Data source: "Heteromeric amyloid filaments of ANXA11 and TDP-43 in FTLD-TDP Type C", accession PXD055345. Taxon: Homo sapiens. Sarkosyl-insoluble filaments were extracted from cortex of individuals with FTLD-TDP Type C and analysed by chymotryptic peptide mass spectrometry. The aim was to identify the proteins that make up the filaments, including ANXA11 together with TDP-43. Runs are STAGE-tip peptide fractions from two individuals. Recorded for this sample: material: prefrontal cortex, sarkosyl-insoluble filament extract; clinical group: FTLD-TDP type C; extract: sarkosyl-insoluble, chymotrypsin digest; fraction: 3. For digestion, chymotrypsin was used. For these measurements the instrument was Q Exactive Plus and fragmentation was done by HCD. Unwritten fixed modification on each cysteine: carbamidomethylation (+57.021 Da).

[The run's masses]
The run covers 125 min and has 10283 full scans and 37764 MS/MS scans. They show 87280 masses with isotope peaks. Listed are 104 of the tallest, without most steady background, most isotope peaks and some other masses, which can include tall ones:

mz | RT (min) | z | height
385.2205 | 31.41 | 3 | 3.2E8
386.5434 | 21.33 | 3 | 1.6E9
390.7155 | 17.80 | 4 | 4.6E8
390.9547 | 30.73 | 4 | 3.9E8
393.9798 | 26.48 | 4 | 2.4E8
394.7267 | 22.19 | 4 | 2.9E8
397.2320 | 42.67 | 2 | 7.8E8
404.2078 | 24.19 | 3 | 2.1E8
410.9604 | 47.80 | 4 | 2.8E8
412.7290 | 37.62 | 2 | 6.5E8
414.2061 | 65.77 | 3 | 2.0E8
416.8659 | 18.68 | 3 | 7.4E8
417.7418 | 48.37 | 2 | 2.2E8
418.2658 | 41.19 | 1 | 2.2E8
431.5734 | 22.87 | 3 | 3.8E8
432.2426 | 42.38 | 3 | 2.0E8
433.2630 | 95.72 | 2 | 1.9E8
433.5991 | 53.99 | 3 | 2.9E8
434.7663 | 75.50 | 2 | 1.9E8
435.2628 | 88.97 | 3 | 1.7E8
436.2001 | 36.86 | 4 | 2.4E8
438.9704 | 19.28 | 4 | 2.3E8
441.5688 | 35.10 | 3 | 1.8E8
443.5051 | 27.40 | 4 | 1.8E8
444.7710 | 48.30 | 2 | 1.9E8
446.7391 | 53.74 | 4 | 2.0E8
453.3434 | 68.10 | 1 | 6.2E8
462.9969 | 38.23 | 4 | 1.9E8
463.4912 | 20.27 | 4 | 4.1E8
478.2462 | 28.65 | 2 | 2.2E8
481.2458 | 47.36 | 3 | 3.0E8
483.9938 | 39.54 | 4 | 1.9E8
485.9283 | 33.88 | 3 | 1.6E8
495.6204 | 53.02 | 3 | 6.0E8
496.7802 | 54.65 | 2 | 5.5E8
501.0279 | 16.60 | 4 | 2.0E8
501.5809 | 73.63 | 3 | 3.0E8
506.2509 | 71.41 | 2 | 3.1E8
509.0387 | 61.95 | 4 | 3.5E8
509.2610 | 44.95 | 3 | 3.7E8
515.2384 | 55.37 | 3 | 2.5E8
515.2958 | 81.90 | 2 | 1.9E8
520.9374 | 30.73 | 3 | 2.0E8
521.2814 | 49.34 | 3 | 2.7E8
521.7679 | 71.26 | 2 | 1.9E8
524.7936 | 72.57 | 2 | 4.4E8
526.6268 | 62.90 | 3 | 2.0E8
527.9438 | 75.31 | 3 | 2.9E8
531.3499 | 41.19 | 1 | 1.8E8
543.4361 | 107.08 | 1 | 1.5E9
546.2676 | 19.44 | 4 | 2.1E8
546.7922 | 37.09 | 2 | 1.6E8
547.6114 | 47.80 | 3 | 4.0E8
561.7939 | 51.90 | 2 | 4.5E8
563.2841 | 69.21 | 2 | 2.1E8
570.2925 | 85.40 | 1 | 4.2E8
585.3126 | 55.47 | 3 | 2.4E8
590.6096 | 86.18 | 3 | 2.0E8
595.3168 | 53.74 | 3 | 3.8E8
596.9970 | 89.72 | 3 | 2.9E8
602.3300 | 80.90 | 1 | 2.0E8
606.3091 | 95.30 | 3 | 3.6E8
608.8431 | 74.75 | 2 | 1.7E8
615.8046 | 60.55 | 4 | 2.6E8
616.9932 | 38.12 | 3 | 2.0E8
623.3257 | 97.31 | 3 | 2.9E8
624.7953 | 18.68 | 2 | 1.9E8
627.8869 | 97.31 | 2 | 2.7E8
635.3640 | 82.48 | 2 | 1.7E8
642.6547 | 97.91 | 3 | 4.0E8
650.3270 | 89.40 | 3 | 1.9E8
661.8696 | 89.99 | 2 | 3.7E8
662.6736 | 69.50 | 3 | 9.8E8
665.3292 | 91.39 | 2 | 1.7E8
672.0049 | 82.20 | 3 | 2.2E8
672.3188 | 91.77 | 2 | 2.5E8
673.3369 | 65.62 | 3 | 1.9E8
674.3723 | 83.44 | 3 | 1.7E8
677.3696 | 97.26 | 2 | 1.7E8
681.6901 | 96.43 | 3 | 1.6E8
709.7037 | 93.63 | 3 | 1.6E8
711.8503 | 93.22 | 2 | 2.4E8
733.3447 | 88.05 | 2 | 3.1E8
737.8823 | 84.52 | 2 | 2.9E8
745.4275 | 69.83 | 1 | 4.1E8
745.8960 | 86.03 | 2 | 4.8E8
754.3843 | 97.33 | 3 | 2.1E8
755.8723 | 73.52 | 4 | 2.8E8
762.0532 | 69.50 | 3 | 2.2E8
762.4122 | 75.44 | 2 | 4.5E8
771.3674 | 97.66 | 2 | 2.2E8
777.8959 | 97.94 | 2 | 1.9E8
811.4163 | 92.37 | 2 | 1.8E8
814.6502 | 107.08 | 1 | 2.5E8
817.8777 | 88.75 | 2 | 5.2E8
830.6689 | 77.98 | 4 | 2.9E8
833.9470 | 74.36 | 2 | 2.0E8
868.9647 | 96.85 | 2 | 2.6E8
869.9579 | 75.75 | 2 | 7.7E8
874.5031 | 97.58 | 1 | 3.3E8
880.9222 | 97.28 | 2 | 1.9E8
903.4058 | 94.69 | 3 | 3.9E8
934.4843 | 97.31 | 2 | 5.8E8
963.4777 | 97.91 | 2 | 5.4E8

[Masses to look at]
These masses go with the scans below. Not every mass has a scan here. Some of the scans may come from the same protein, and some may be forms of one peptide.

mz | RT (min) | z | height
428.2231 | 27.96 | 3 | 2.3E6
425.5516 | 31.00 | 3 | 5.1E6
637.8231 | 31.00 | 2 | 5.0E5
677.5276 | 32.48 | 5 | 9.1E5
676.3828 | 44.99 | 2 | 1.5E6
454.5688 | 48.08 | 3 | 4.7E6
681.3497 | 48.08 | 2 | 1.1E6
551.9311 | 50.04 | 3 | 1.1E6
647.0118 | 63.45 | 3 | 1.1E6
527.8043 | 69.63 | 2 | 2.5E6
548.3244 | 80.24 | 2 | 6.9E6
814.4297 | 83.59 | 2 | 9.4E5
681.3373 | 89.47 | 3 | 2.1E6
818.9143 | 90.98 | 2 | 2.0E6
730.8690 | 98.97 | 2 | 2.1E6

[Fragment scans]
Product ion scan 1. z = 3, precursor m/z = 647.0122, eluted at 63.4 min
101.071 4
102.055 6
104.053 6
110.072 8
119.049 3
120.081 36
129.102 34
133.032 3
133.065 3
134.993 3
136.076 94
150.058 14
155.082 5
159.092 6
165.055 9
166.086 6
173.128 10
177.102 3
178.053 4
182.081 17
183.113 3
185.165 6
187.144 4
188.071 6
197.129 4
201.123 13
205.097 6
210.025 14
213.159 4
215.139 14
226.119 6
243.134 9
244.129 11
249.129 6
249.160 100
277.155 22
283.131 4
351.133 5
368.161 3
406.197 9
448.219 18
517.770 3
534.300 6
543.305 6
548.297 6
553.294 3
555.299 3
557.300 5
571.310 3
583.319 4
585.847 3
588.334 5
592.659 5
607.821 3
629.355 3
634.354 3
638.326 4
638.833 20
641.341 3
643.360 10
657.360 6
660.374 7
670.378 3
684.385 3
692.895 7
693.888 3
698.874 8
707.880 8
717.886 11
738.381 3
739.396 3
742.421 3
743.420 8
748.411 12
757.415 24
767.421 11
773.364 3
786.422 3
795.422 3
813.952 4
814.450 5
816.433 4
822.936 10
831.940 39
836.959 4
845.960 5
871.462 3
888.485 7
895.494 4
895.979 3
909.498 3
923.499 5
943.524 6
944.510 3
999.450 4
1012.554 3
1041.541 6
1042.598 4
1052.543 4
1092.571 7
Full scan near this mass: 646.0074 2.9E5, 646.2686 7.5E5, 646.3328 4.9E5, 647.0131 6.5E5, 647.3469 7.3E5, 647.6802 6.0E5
Candidate sequences: unidentified

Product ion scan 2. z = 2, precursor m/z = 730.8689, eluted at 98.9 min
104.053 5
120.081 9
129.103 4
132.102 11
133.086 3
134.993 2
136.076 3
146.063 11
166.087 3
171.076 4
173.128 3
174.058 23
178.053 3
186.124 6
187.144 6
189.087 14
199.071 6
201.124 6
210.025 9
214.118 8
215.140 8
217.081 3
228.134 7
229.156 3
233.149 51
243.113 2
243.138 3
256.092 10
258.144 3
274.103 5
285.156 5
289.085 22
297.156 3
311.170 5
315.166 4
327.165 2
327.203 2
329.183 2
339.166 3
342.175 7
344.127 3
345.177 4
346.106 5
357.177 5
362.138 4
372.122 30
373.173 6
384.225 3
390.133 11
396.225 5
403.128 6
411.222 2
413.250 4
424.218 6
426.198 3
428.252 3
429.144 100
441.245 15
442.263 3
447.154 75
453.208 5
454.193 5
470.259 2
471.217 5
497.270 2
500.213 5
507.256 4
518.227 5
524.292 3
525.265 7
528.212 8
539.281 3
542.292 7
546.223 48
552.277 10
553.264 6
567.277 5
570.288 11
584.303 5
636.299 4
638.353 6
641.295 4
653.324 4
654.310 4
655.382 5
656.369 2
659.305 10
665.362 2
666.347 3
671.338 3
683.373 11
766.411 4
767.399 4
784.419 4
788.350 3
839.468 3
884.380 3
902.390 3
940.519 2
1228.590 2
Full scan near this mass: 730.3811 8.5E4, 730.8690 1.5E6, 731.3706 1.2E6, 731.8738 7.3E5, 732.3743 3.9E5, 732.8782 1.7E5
Candidate sequences:
  [Acetyl]-MDTGVIEGGLNVTL [very high]
Source protein: Poly(rC)-binding protein 2 (PCBP2, Q15366)
Annotated peaks: y1 +L 132.10; y2 +T 233.15; b1 +[Acetyl]-M 174.06; b2 +D 289.09; b3 +T 390.13; b4 +G 447.15; b5 +V 546.22; b6 +I 659.31; b7 +E 788.35; b9 +GG 902.39; b12 +LNV 1228.59; y2-H2O 215.14; y4-H2O 428.25; y7-H2O 655.38; y8-H2O 784.42; b3-H2O 372.12; b4-H2O 429.14; b5-H2O 528.21; b6-H2O 641.30; b9-H2O 884.38; a1 146.06; a3 362.14; a5 518.23; internal VT-CO 173.13; internal NV-CO 186.12; internal DT-CO 189.09; internal DT-H2O 199.07; internal VT 201.12; internal NV 214.12; internal DT 217.08; internal LN 228.13; internal DTG-H2O 256.09; internal TGV 258.14; internal DTG 274.10; internal GLN 285.16; internal NVT-H2O 297.16; internal NVT 315.17; internal LNV 327.20; internal GGLN 342.18; internal IEGG 357.18; internal DTGV 373.17; internal GLNV 384.23; immonium M 104.05

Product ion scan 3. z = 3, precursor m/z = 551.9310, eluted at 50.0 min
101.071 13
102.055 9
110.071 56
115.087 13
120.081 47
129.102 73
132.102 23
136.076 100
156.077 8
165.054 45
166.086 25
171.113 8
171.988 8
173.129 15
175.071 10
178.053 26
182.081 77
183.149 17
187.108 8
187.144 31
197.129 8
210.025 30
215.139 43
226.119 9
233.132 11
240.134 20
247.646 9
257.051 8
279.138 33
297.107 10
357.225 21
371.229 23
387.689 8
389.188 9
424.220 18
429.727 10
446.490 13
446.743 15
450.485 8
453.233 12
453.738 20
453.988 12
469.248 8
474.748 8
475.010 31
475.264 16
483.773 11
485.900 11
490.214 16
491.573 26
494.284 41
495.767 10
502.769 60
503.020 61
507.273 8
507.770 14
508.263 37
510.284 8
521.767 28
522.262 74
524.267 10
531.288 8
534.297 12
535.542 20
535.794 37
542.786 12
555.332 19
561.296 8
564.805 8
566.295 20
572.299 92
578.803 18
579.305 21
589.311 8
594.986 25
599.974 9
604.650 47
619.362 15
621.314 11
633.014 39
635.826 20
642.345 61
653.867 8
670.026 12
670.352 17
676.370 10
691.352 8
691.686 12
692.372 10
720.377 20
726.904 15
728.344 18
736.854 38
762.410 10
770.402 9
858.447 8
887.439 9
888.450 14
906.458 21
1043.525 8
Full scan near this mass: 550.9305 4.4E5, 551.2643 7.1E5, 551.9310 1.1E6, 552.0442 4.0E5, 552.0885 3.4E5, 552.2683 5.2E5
Candidate sequences:
  TVRHPEWHLNSDY [very high]
Source protein: Peripheral myelin protein 22 (PMP22, Q01453)
Annotated peaks: y1 +Y 182.08; y2 +D 297.11; b3 +TVR 357.23; b4 +H 494.28; b4++ 247.65; b6 +PE 720.38; b7 +W 906.46; b7++ 453.74; b8 +H 1043.53; b8++ 522.26; b9++ +L 578.80; b10++ +N 635.83; b12++ +SD 736.85; b7-H2O 888.45; b12-NH3++ 728.34; a2 173.13; immonium E 102.06; immonium H 110.07; immonium Y 136.08; b9++ M+1 579.31

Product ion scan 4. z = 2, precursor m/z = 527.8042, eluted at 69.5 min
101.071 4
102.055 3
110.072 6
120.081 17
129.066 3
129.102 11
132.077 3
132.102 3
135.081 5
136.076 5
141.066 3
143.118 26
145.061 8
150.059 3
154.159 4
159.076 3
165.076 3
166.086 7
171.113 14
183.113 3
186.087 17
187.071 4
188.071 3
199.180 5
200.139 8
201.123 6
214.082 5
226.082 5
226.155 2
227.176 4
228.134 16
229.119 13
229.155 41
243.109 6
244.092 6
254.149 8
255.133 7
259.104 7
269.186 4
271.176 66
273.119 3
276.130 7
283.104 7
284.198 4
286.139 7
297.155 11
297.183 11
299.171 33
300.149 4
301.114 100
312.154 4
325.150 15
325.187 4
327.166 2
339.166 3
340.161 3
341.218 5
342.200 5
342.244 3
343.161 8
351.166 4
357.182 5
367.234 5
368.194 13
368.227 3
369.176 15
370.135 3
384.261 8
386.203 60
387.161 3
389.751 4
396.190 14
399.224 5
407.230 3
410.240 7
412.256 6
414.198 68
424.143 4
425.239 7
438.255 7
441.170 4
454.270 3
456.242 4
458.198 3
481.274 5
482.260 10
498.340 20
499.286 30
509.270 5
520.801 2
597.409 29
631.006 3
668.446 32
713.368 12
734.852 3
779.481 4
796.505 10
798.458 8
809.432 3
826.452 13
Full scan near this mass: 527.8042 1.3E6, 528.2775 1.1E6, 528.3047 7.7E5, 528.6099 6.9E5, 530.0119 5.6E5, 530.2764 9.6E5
Candidate sequences:
  SGNQAVRLPL [very high]
Source protein: ATP-dependent 6-phosphofructokinase, muscle type (PFKM, P08237)
Annotated peaks: y1 +L 132.10; y2 +P 229.16; y4 +RL 498.34; y5 +V 597.41; y6 +A 668.45; y7 +Q 796.51; b2 +SG 145.06; b3 +N 259.10; b4 +Q 387.16; b5 +A 458.20; b7 +VR 713.37; b8 +L 826.45; y7-NH3 779.48; b4-NH3 370.14; b5-NH3 441.17; b8-NH3 809.43; a8 798.46; immonium Q 101.07

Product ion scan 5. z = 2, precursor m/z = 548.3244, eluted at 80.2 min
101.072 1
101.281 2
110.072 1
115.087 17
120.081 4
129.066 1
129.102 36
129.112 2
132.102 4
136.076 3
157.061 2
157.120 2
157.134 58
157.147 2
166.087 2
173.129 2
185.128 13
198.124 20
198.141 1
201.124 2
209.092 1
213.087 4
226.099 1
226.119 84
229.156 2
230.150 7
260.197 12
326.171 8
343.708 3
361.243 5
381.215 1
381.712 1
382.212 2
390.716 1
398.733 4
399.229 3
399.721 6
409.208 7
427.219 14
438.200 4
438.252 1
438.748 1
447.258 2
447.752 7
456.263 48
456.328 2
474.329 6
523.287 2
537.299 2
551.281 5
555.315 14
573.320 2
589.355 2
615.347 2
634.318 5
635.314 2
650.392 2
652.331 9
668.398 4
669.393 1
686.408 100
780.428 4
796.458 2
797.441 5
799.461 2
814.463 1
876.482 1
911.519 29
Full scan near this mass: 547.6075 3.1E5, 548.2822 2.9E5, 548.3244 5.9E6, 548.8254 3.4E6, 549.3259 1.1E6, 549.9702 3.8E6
Candidate sequences:
  AIPQPDLTKL [very high]
Source protein: Poly(rC)-binding protein 2 (PCBP2, Q15366)
Annotated peaks: y1 +L 132.10; y2 +K 260.20; y3 +T 361.24; y4 +L 474.33; y5 +D 589.36; y6 +P 686.41; y6++ 343.71; y7 +Q 814.46; y8 +P 911.52; y8++ 456.26; b2 +AI 185.13; y6-H2O 668.40; y7-H2O 796.46; y7-NH3 797.44; y7-H2O++ 398.73; y8-H2O++ 447.26; y8-NH3++ 447.75; a2 157.13; internal PQ-CO 198.12; internal PD 213.09; internal PQ 226.12; internal TK 230.15; internal PDL 326.17; internal PDLT 427.22; internal PQPD 438.20; internal PQPDL 551.28; internal PDLTK 555.32; internal PQPDLT 652.33; immonium Q 101.07

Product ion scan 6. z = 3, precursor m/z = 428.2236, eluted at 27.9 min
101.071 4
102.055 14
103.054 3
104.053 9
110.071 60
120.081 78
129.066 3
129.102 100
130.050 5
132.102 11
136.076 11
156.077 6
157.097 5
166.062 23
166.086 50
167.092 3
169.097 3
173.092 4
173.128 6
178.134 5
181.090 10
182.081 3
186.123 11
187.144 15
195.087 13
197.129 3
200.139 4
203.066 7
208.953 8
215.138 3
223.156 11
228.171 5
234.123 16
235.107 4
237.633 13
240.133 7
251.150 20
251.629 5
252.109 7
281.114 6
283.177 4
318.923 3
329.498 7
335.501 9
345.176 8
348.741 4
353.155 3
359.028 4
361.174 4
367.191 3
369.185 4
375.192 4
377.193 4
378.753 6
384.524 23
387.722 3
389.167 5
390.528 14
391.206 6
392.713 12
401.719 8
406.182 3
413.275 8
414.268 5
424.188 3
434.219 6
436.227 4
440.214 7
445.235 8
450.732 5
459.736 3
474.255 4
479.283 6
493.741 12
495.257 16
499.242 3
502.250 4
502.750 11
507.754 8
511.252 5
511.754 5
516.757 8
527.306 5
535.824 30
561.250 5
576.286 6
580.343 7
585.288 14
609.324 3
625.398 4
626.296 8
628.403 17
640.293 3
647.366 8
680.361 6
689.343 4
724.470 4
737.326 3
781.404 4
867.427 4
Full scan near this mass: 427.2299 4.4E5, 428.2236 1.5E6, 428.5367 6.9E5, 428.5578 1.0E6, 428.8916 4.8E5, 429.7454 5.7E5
Candidate sequences:
  IHGGHTAKISDF [very high]
Source protein: Histone-binding protein RBBP4 (RBBP4, Q09028) (or a close relative)
Annotated peaks: y1 +F 166.09; y2 +D 281.11; y5 +KIS 609.32; y6 +A 680.36; y7 +T 781.40; y7++ 391.21; y8++ +H 459.74; y10++ +GG 516.76; y11++ +H 585.29; y11+++ 390.53; b2 +IH 251.15; b5 +GGH 502.25; b5++ 251.63; b8++ +TAK 401.72; y8-H2O++ 450.73; y10-H2O++ 507.75; y11-H2O++ 576.29; b8-H2O++ 392.71; a2 223.16; a5 474.26; internal HGG 252.11; internal GGHT 353.16; internal HGGH 389.17; internal TAKI 414.27; immonium H 110.07; immonium F 120.08; y1 M+1 167.09

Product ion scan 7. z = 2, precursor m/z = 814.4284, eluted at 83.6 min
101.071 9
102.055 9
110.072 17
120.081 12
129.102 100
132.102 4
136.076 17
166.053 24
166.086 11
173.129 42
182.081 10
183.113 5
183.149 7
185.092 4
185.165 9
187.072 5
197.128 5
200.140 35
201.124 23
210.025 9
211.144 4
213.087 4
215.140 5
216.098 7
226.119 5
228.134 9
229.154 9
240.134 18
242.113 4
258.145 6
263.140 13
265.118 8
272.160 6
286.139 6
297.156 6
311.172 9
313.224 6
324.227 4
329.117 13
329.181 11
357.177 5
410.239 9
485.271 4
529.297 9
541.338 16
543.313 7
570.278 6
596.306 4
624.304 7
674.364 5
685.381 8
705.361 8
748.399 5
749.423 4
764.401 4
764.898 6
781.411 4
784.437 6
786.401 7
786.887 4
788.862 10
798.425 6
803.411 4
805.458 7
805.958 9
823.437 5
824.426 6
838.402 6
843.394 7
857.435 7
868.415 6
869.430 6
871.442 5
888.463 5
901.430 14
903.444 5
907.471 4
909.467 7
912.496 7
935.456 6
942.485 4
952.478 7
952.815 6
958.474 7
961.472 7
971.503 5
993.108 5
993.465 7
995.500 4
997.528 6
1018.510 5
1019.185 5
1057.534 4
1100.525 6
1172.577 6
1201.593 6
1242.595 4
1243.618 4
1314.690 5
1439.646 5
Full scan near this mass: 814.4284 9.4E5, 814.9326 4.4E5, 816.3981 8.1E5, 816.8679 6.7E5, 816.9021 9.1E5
Candidate sequences:
  ESELVVEATEVVNPL [low]
  SQITVEEGNVQTLLP [very low]
More than one sequence is compatible with the scan.
Source protein: Leucine-rich repeat-containing protein 71 (LRRC71, Q8N4P6), if the peptide is right
Annotated peaks under the best match: y1 +L 132.10; y2 +P 229.15; y5 +VVN 541.34; y9 971.50; b7 786.40; b8 +A 857.44; b9 +T 958.47; y2-H2O 211.14; a1 102.06

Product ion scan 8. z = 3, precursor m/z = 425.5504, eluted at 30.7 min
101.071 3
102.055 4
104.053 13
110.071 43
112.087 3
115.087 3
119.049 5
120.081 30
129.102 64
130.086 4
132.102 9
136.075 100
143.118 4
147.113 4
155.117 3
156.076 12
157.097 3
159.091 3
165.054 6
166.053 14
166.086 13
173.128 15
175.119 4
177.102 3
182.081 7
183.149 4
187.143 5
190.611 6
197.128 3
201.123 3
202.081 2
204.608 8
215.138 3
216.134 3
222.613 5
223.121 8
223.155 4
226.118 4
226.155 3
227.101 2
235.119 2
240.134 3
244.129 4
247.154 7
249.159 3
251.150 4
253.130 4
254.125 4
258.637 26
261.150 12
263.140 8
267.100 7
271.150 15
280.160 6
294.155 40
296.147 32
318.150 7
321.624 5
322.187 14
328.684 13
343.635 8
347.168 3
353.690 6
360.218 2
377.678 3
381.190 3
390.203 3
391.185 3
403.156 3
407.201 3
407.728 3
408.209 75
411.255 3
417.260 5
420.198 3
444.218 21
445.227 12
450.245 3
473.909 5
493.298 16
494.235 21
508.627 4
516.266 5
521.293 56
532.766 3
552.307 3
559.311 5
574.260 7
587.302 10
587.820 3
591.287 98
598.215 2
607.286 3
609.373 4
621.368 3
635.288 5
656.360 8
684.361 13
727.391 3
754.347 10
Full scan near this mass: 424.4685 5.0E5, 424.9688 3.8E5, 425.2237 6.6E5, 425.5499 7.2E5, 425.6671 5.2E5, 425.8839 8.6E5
Candidate sequences:
  NRHIYPGDRF [very high]
Source protein: Histone deacetylase 11 (HDAC11, Q96DB2)
Annotated peaks: y1 +F 166.09; y2 +R 322.19; y4 +GD 494.24; y5 +P 591.29; y5++ 296.15; y6 +Y 754.35; y6++ 377.68; b2 +NR 271.15; b3 +H 408.21; b3++ 204.61; b4 +I 521.29; b4++ 261.15; b5 +Y 684.36; y5-NH3 574.26; b2-NH3 254.13; b3-H2O 390.20; b3-NH3 391.19; a4 493.30; a5 656.36; internal HI-CO 223.16; internal HI 251.15; immonium H 110.07; immonium R-NH3 112.09; immonium F 120.08; immonium Y 136.08

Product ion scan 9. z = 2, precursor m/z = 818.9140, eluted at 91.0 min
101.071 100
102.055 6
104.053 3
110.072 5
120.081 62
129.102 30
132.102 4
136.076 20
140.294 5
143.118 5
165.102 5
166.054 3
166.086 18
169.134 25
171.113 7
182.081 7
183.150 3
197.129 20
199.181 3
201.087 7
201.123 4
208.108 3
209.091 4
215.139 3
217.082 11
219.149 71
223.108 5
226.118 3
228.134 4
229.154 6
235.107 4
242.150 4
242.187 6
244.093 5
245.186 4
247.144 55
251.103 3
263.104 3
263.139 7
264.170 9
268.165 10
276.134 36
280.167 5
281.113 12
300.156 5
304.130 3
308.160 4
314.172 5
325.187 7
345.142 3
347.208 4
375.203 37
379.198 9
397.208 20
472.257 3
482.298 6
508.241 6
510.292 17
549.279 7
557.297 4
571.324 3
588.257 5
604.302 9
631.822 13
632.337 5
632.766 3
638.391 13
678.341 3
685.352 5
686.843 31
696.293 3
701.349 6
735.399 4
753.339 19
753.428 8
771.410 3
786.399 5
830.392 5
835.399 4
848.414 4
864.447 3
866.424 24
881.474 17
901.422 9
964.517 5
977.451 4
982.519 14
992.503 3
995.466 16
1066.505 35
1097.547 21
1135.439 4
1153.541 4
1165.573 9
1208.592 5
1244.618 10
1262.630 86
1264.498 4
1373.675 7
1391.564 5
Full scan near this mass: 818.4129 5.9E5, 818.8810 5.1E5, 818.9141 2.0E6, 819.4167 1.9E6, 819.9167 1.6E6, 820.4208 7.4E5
Candidate sequences:
  VFQPVAELKDQTDF [very high]
Source protein: ATP-dependent 6-phosphofructokinase, muscle type (PFKM, P08237)
Annotated peaks: y1 +F 166.09; y2 +D 281.11; y6 753.34; y7 +L 866.42; y8 +E 995.47; y9 +A 1066.51; y10 +V 1165.57; y11 +P 1262.63; y11++ 631.82; b2 +VF 247.14; b3 +Q 375.20; b4 +P 472.26; b5 +V 571.32; b7 +AE 771.41; y2-H2O 263.10; y7-H2O 848.41; y8-H2O 977.45; y11-H2O 1244.62; y12-H2O++ 686.84; a2 219.15; a3 347.21; internal VA-CO 143.12; internal PV-CO 169.13; internal VA 171.11; internal PV 197.13; internal AE 201.09; internal TD 217.08; internal QP 226.12; internal LK 242.19; internal DQ 244.09; internal PVA 268.17; internal FQ 276.13; internal VAE 300.16; internal AEL 314.17; internal QPV 325.19; internal DQT 345.14; internal PVAE 397.21; internal PVAEL 510.29; internal PVAELK 638.39; immonium Q 101.07; immonium E 102.06; immonium F 120.08

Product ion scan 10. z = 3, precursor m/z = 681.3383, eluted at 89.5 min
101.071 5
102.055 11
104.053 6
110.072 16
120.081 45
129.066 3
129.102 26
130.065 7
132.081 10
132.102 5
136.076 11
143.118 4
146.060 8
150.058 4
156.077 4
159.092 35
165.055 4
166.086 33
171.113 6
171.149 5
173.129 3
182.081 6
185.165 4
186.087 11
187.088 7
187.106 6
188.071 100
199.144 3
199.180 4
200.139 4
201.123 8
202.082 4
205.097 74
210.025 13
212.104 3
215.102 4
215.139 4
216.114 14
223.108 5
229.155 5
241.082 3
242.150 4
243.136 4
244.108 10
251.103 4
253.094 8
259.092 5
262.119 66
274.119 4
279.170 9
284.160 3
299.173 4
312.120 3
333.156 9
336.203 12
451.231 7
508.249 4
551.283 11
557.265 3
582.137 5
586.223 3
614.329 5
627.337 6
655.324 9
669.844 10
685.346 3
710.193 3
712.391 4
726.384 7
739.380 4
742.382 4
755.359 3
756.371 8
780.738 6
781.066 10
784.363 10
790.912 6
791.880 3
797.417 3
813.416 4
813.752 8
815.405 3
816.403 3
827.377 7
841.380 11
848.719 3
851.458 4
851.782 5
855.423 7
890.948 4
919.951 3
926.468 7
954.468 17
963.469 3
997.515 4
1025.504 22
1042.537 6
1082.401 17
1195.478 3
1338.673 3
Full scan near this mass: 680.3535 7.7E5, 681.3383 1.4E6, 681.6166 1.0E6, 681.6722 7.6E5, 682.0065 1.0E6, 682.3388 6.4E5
Candidate sequences:
  VVHDGFEGLAKGQIEEAGW [very high]
Source protein: ATP-dependent 6-phosphofructokinase, muscle type (PFKM, P08237)
Annotated peaks: y1 +W 205.10; y2 +G 262.12; y3 +A 333.16; b2 +VV 199.14; b3 +H 336.20; b4 +D 451.23; b5 +G 508.25; b6 +F 655.32; b7 +E 784.36; b8 +G 841.38; b9 +L 954.47; b10 +A 1025.50; b13 +KGQ 1338.67; b13++ 669.84; b14++ +I 726.38; b15++ +E 790.91; b16++ +E 855.42; b17++ +A 890.95; y1-H2O 187.09; y2-H2O 244.11; y13-H2O++ 685.35; a2 171.15; a7 756.37; a9 926.47; a10 997.52; internal AG 129.07; internal GL-CO 143.12; internal GL 171.11; internal GQ 186.09; internal AK 200.14; internal IE-CO 215.14; internal EE-H2O 241.08; internal QI 242.15; internal IE 243.14; internal HD 253.09; internal EE 259.09; internal GQI 299.17; immonium Q 101.07; immonium E 102.06; immonium H 110.07; immonium F 120.08; immonium W 159.09

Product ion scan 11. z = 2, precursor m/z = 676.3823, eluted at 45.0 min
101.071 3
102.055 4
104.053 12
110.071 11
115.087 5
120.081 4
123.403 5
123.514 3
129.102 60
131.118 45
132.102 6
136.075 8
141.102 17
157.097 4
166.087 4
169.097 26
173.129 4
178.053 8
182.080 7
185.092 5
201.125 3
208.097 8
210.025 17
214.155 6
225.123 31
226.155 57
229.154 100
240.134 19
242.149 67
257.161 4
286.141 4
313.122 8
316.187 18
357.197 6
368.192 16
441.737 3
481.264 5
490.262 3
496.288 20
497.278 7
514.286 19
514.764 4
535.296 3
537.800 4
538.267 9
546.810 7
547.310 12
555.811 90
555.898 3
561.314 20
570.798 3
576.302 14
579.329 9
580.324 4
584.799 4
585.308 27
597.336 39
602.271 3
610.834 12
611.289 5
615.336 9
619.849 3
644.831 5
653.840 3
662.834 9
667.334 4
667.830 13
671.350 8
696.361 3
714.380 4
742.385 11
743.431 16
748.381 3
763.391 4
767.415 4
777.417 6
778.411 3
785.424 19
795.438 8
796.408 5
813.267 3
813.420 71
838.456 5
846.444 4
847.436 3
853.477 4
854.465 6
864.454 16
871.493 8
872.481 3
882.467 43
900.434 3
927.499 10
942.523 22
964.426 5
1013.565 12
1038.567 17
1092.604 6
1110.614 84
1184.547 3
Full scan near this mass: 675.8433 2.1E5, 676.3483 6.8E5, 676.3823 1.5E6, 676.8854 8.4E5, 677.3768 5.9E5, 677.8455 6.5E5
Candidate sequences:
  IQPAAQKTPTSPL [very high]
Source protein: SWI/SNF-related matrix-associated actin-dependent regulator of chromatin subfamily A member 5 (SMARCA5, O60264)
Annotated peaks: y1 +L 132.10; y2 +P 229.15; y3 +S 316.19; y5 +PT 514.29; y6 +T 615.34; y7 +K 743.43; y8 +Q 871.49; y9 +A 942.52; y10 +A 1013.57; y11 +P 1110.61; y11++ 555.81; b2 +IQ 242.15; b12++ 610.83; y8-H2O 853.48; y8-NH3 854.47; y11-H2O 1092.60; y11-H2O++ 546.81; b2-NH3 225.12; a2 214.16; internal PAA 240.13; internal PTS 286.14; internal QPAA 368.19; internal PAAQK 496.29; internal PAAQKT 597.34; immonium Q 101.07
Likely interfering peptide: ANTLRDAAPKMY/2 at m/z 675.85, with y1 182.08; y2 313.12; y4 538.27; b6 671.35; b7 742.39; b8 813.42; b10 1038.57

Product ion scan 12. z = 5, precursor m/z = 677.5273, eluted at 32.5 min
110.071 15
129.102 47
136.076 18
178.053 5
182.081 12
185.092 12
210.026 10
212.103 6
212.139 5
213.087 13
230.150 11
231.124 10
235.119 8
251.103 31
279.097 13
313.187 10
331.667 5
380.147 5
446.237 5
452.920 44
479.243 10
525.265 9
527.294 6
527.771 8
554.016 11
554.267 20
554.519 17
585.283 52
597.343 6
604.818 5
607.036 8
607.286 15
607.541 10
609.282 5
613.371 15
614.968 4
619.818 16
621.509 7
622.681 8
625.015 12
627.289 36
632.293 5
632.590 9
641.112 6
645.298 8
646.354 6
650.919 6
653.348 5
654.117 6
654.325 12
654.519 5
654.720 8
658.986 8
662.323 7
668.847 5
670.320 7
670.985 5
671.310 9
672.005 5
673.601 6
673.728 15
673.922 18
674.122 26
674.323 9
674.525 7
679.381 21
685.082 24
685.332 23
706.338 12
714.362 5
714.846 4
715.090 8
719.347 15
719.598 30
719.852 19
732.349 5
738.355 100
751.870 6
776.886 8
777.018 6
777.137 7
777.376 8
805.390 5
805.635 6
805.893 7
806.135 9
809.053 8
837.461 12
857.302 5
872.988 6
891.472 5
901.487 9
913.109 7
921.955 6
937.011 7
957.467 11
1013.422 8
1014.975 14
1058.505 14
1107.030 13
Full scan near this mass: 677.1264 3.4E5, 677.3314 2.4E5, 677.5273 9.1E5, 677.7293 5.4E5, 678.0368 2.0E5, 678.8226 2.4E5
Candidate sequences:
  DYTKHPSKPDPSGECNPDLRLRGHQKEGY picked at isotope +2 [high]
Source protein: Histone-binding protein RBBP4 (RBBP4, Q09028)
Annotated peaks: y1 +Y 182.08; y11+++ 452.92; y15++ 921.96; y15+++ 614.97; y17++ +GE 1014.98; y18++ +S 1058.51; y19++ +P 1107.03; y19+++ 738.36; y21+++ +PD 809.05; y24+++ +PSK 913.11; y27^5 +TKH 621.51; y28^5 +Y 654.12; b2 +DY 279.10; b3 +T 380.15; b5 +KH 645.30; b8 +PSK 957.47; b8++ 479.24; b9++ +P 527.77; b10++ +D 585.28; b18++ 1013.42; b5-H2O 627.29; a2 251.10; p-NH3^5 673.73; internal PSK 313.19; internal PSKPD 525.27; immonium H 110.07; immonium Y 136.08

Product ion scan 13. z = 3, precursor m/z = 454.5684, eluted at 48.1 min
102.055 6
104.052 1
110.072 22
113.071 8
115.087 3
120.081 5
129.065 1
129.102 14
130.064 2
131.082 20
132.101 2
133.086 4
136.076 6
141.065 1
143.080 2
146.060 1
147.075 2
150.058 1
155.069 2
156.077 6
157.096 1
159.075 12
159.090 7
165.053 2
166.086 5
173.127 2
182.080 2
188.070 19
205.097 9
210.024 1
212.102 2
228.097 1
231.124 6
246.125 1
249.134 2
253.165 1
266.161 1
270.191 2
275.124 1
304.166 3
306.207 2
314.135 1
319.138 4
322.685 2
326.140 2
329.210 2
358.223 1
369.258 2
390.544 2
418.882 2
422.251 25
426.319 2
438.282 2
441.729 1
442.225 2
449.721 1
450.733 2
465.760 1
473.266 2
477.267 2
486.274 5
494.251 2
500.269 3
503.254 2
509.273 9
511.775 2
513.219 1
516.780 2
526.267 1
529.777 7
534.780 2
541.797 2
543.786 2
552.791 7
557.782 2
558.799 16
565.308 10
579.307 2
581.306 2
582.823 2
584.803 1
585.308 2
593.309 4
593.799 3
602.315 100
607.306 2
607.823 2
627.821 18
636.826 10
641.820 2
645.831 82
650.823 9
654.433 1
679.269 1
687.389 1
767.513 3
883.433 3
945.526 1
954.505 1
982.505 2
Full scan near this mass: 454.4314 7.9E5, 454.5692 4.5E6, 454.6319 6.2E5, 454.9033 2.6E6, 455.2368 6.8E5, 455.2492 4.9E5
Candidate sequences:
  ASSGTDRRLNVW [very high]
Source protein: Histone-binding protein RBBP4 (RBBP4, Q09028) (or a close relative)
Annotated peaks: y1 +W 205.10; y2 +V 304.17; y5 +RLN 687.39; y6++ +R 422.25; y9++ +GTD 558.80; y10++ +S 602.32; y11++ +S 645.83; b2 +AS 159.08; b11++ 579.31; y10-H2O++ 593.31; y10-NH3++ 593.80; y11-H2O++ 636.83; b2-H2O 141.07; b3-H2O 228.10; a2 131.08; internal RL 270.19; immonium W 159.09

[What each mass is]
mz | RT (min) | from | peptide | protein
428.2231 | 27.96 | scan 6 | IHGGHTAKISDF | RBBP4 (or a close relative)
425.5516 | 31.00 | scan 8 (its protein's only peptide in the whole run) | NRHIYPGDRF | HDAC11 (rests on one peptide)
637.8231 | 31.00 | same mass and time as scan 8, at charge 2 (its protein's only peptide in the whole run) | NRHIYPGDRF | HDAC11 (rests on one peptide)
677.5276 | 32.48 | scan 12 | DYTKHPSKPDPSGECNPDLRLRGHQKEGY picked at isotope +2 | RBBP4
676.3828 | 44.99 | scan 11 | IQPAAQKTPTSPL | SMARCA5
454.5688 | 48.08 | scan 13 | ASSGTDRRLNVW | RBBP4 (or a close relative)
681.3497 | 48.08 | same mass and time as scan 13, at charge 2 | ASSGTDRRLNVW | RBBP4 (or a close relative)
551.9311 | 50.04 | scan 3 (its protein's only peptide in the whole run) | TVRHPEWHLNSDY | PMP22 (rests on one peptide)
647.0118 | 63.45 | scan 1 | not assigned | -
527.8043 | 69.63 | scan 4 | SGNQAVRLPL | PFKM
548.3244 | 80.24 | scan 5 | AIPQPDLTKL | PCBP2
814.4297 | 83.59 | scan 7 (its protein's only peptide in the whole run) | ESELVVEATEVVNPL (only a guess) | LRRC71, if the peptide is right (rests on one peptide)
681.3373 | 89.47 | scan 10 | VVHDGFEGLAKGQIEEAGW | PFKM
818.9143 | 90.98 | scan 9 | VFQPVAELKDQTDF | PFKM
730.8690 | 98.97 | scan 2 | [Acetyl]-MDTGVIEGGLNVTL | PCBP2

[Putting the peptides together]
- Scans 2 and 5: 2 peptides of Poly(rC)-binding protein 2 (PCBP2, Q15366). These scans cover residues 1-14 and 237-246 of its 365 residues.
- Scans 4, 9 and 10: 3 peptides of ATP-dependent 6-phosphofructokinase, muscle type (PFKM, P08237). These scans cover residues 339-348, 435-453 and 719-732 of its 780 residues.
- Scans 6, 12 and 13: 3 peptides of Histone-binding protein RBBP4 (RBBP4, Q09028). These scans cover residues 153-181, 334-345 and 369-380 of its 425 residues. 2 of the peptides could also come from a close relative.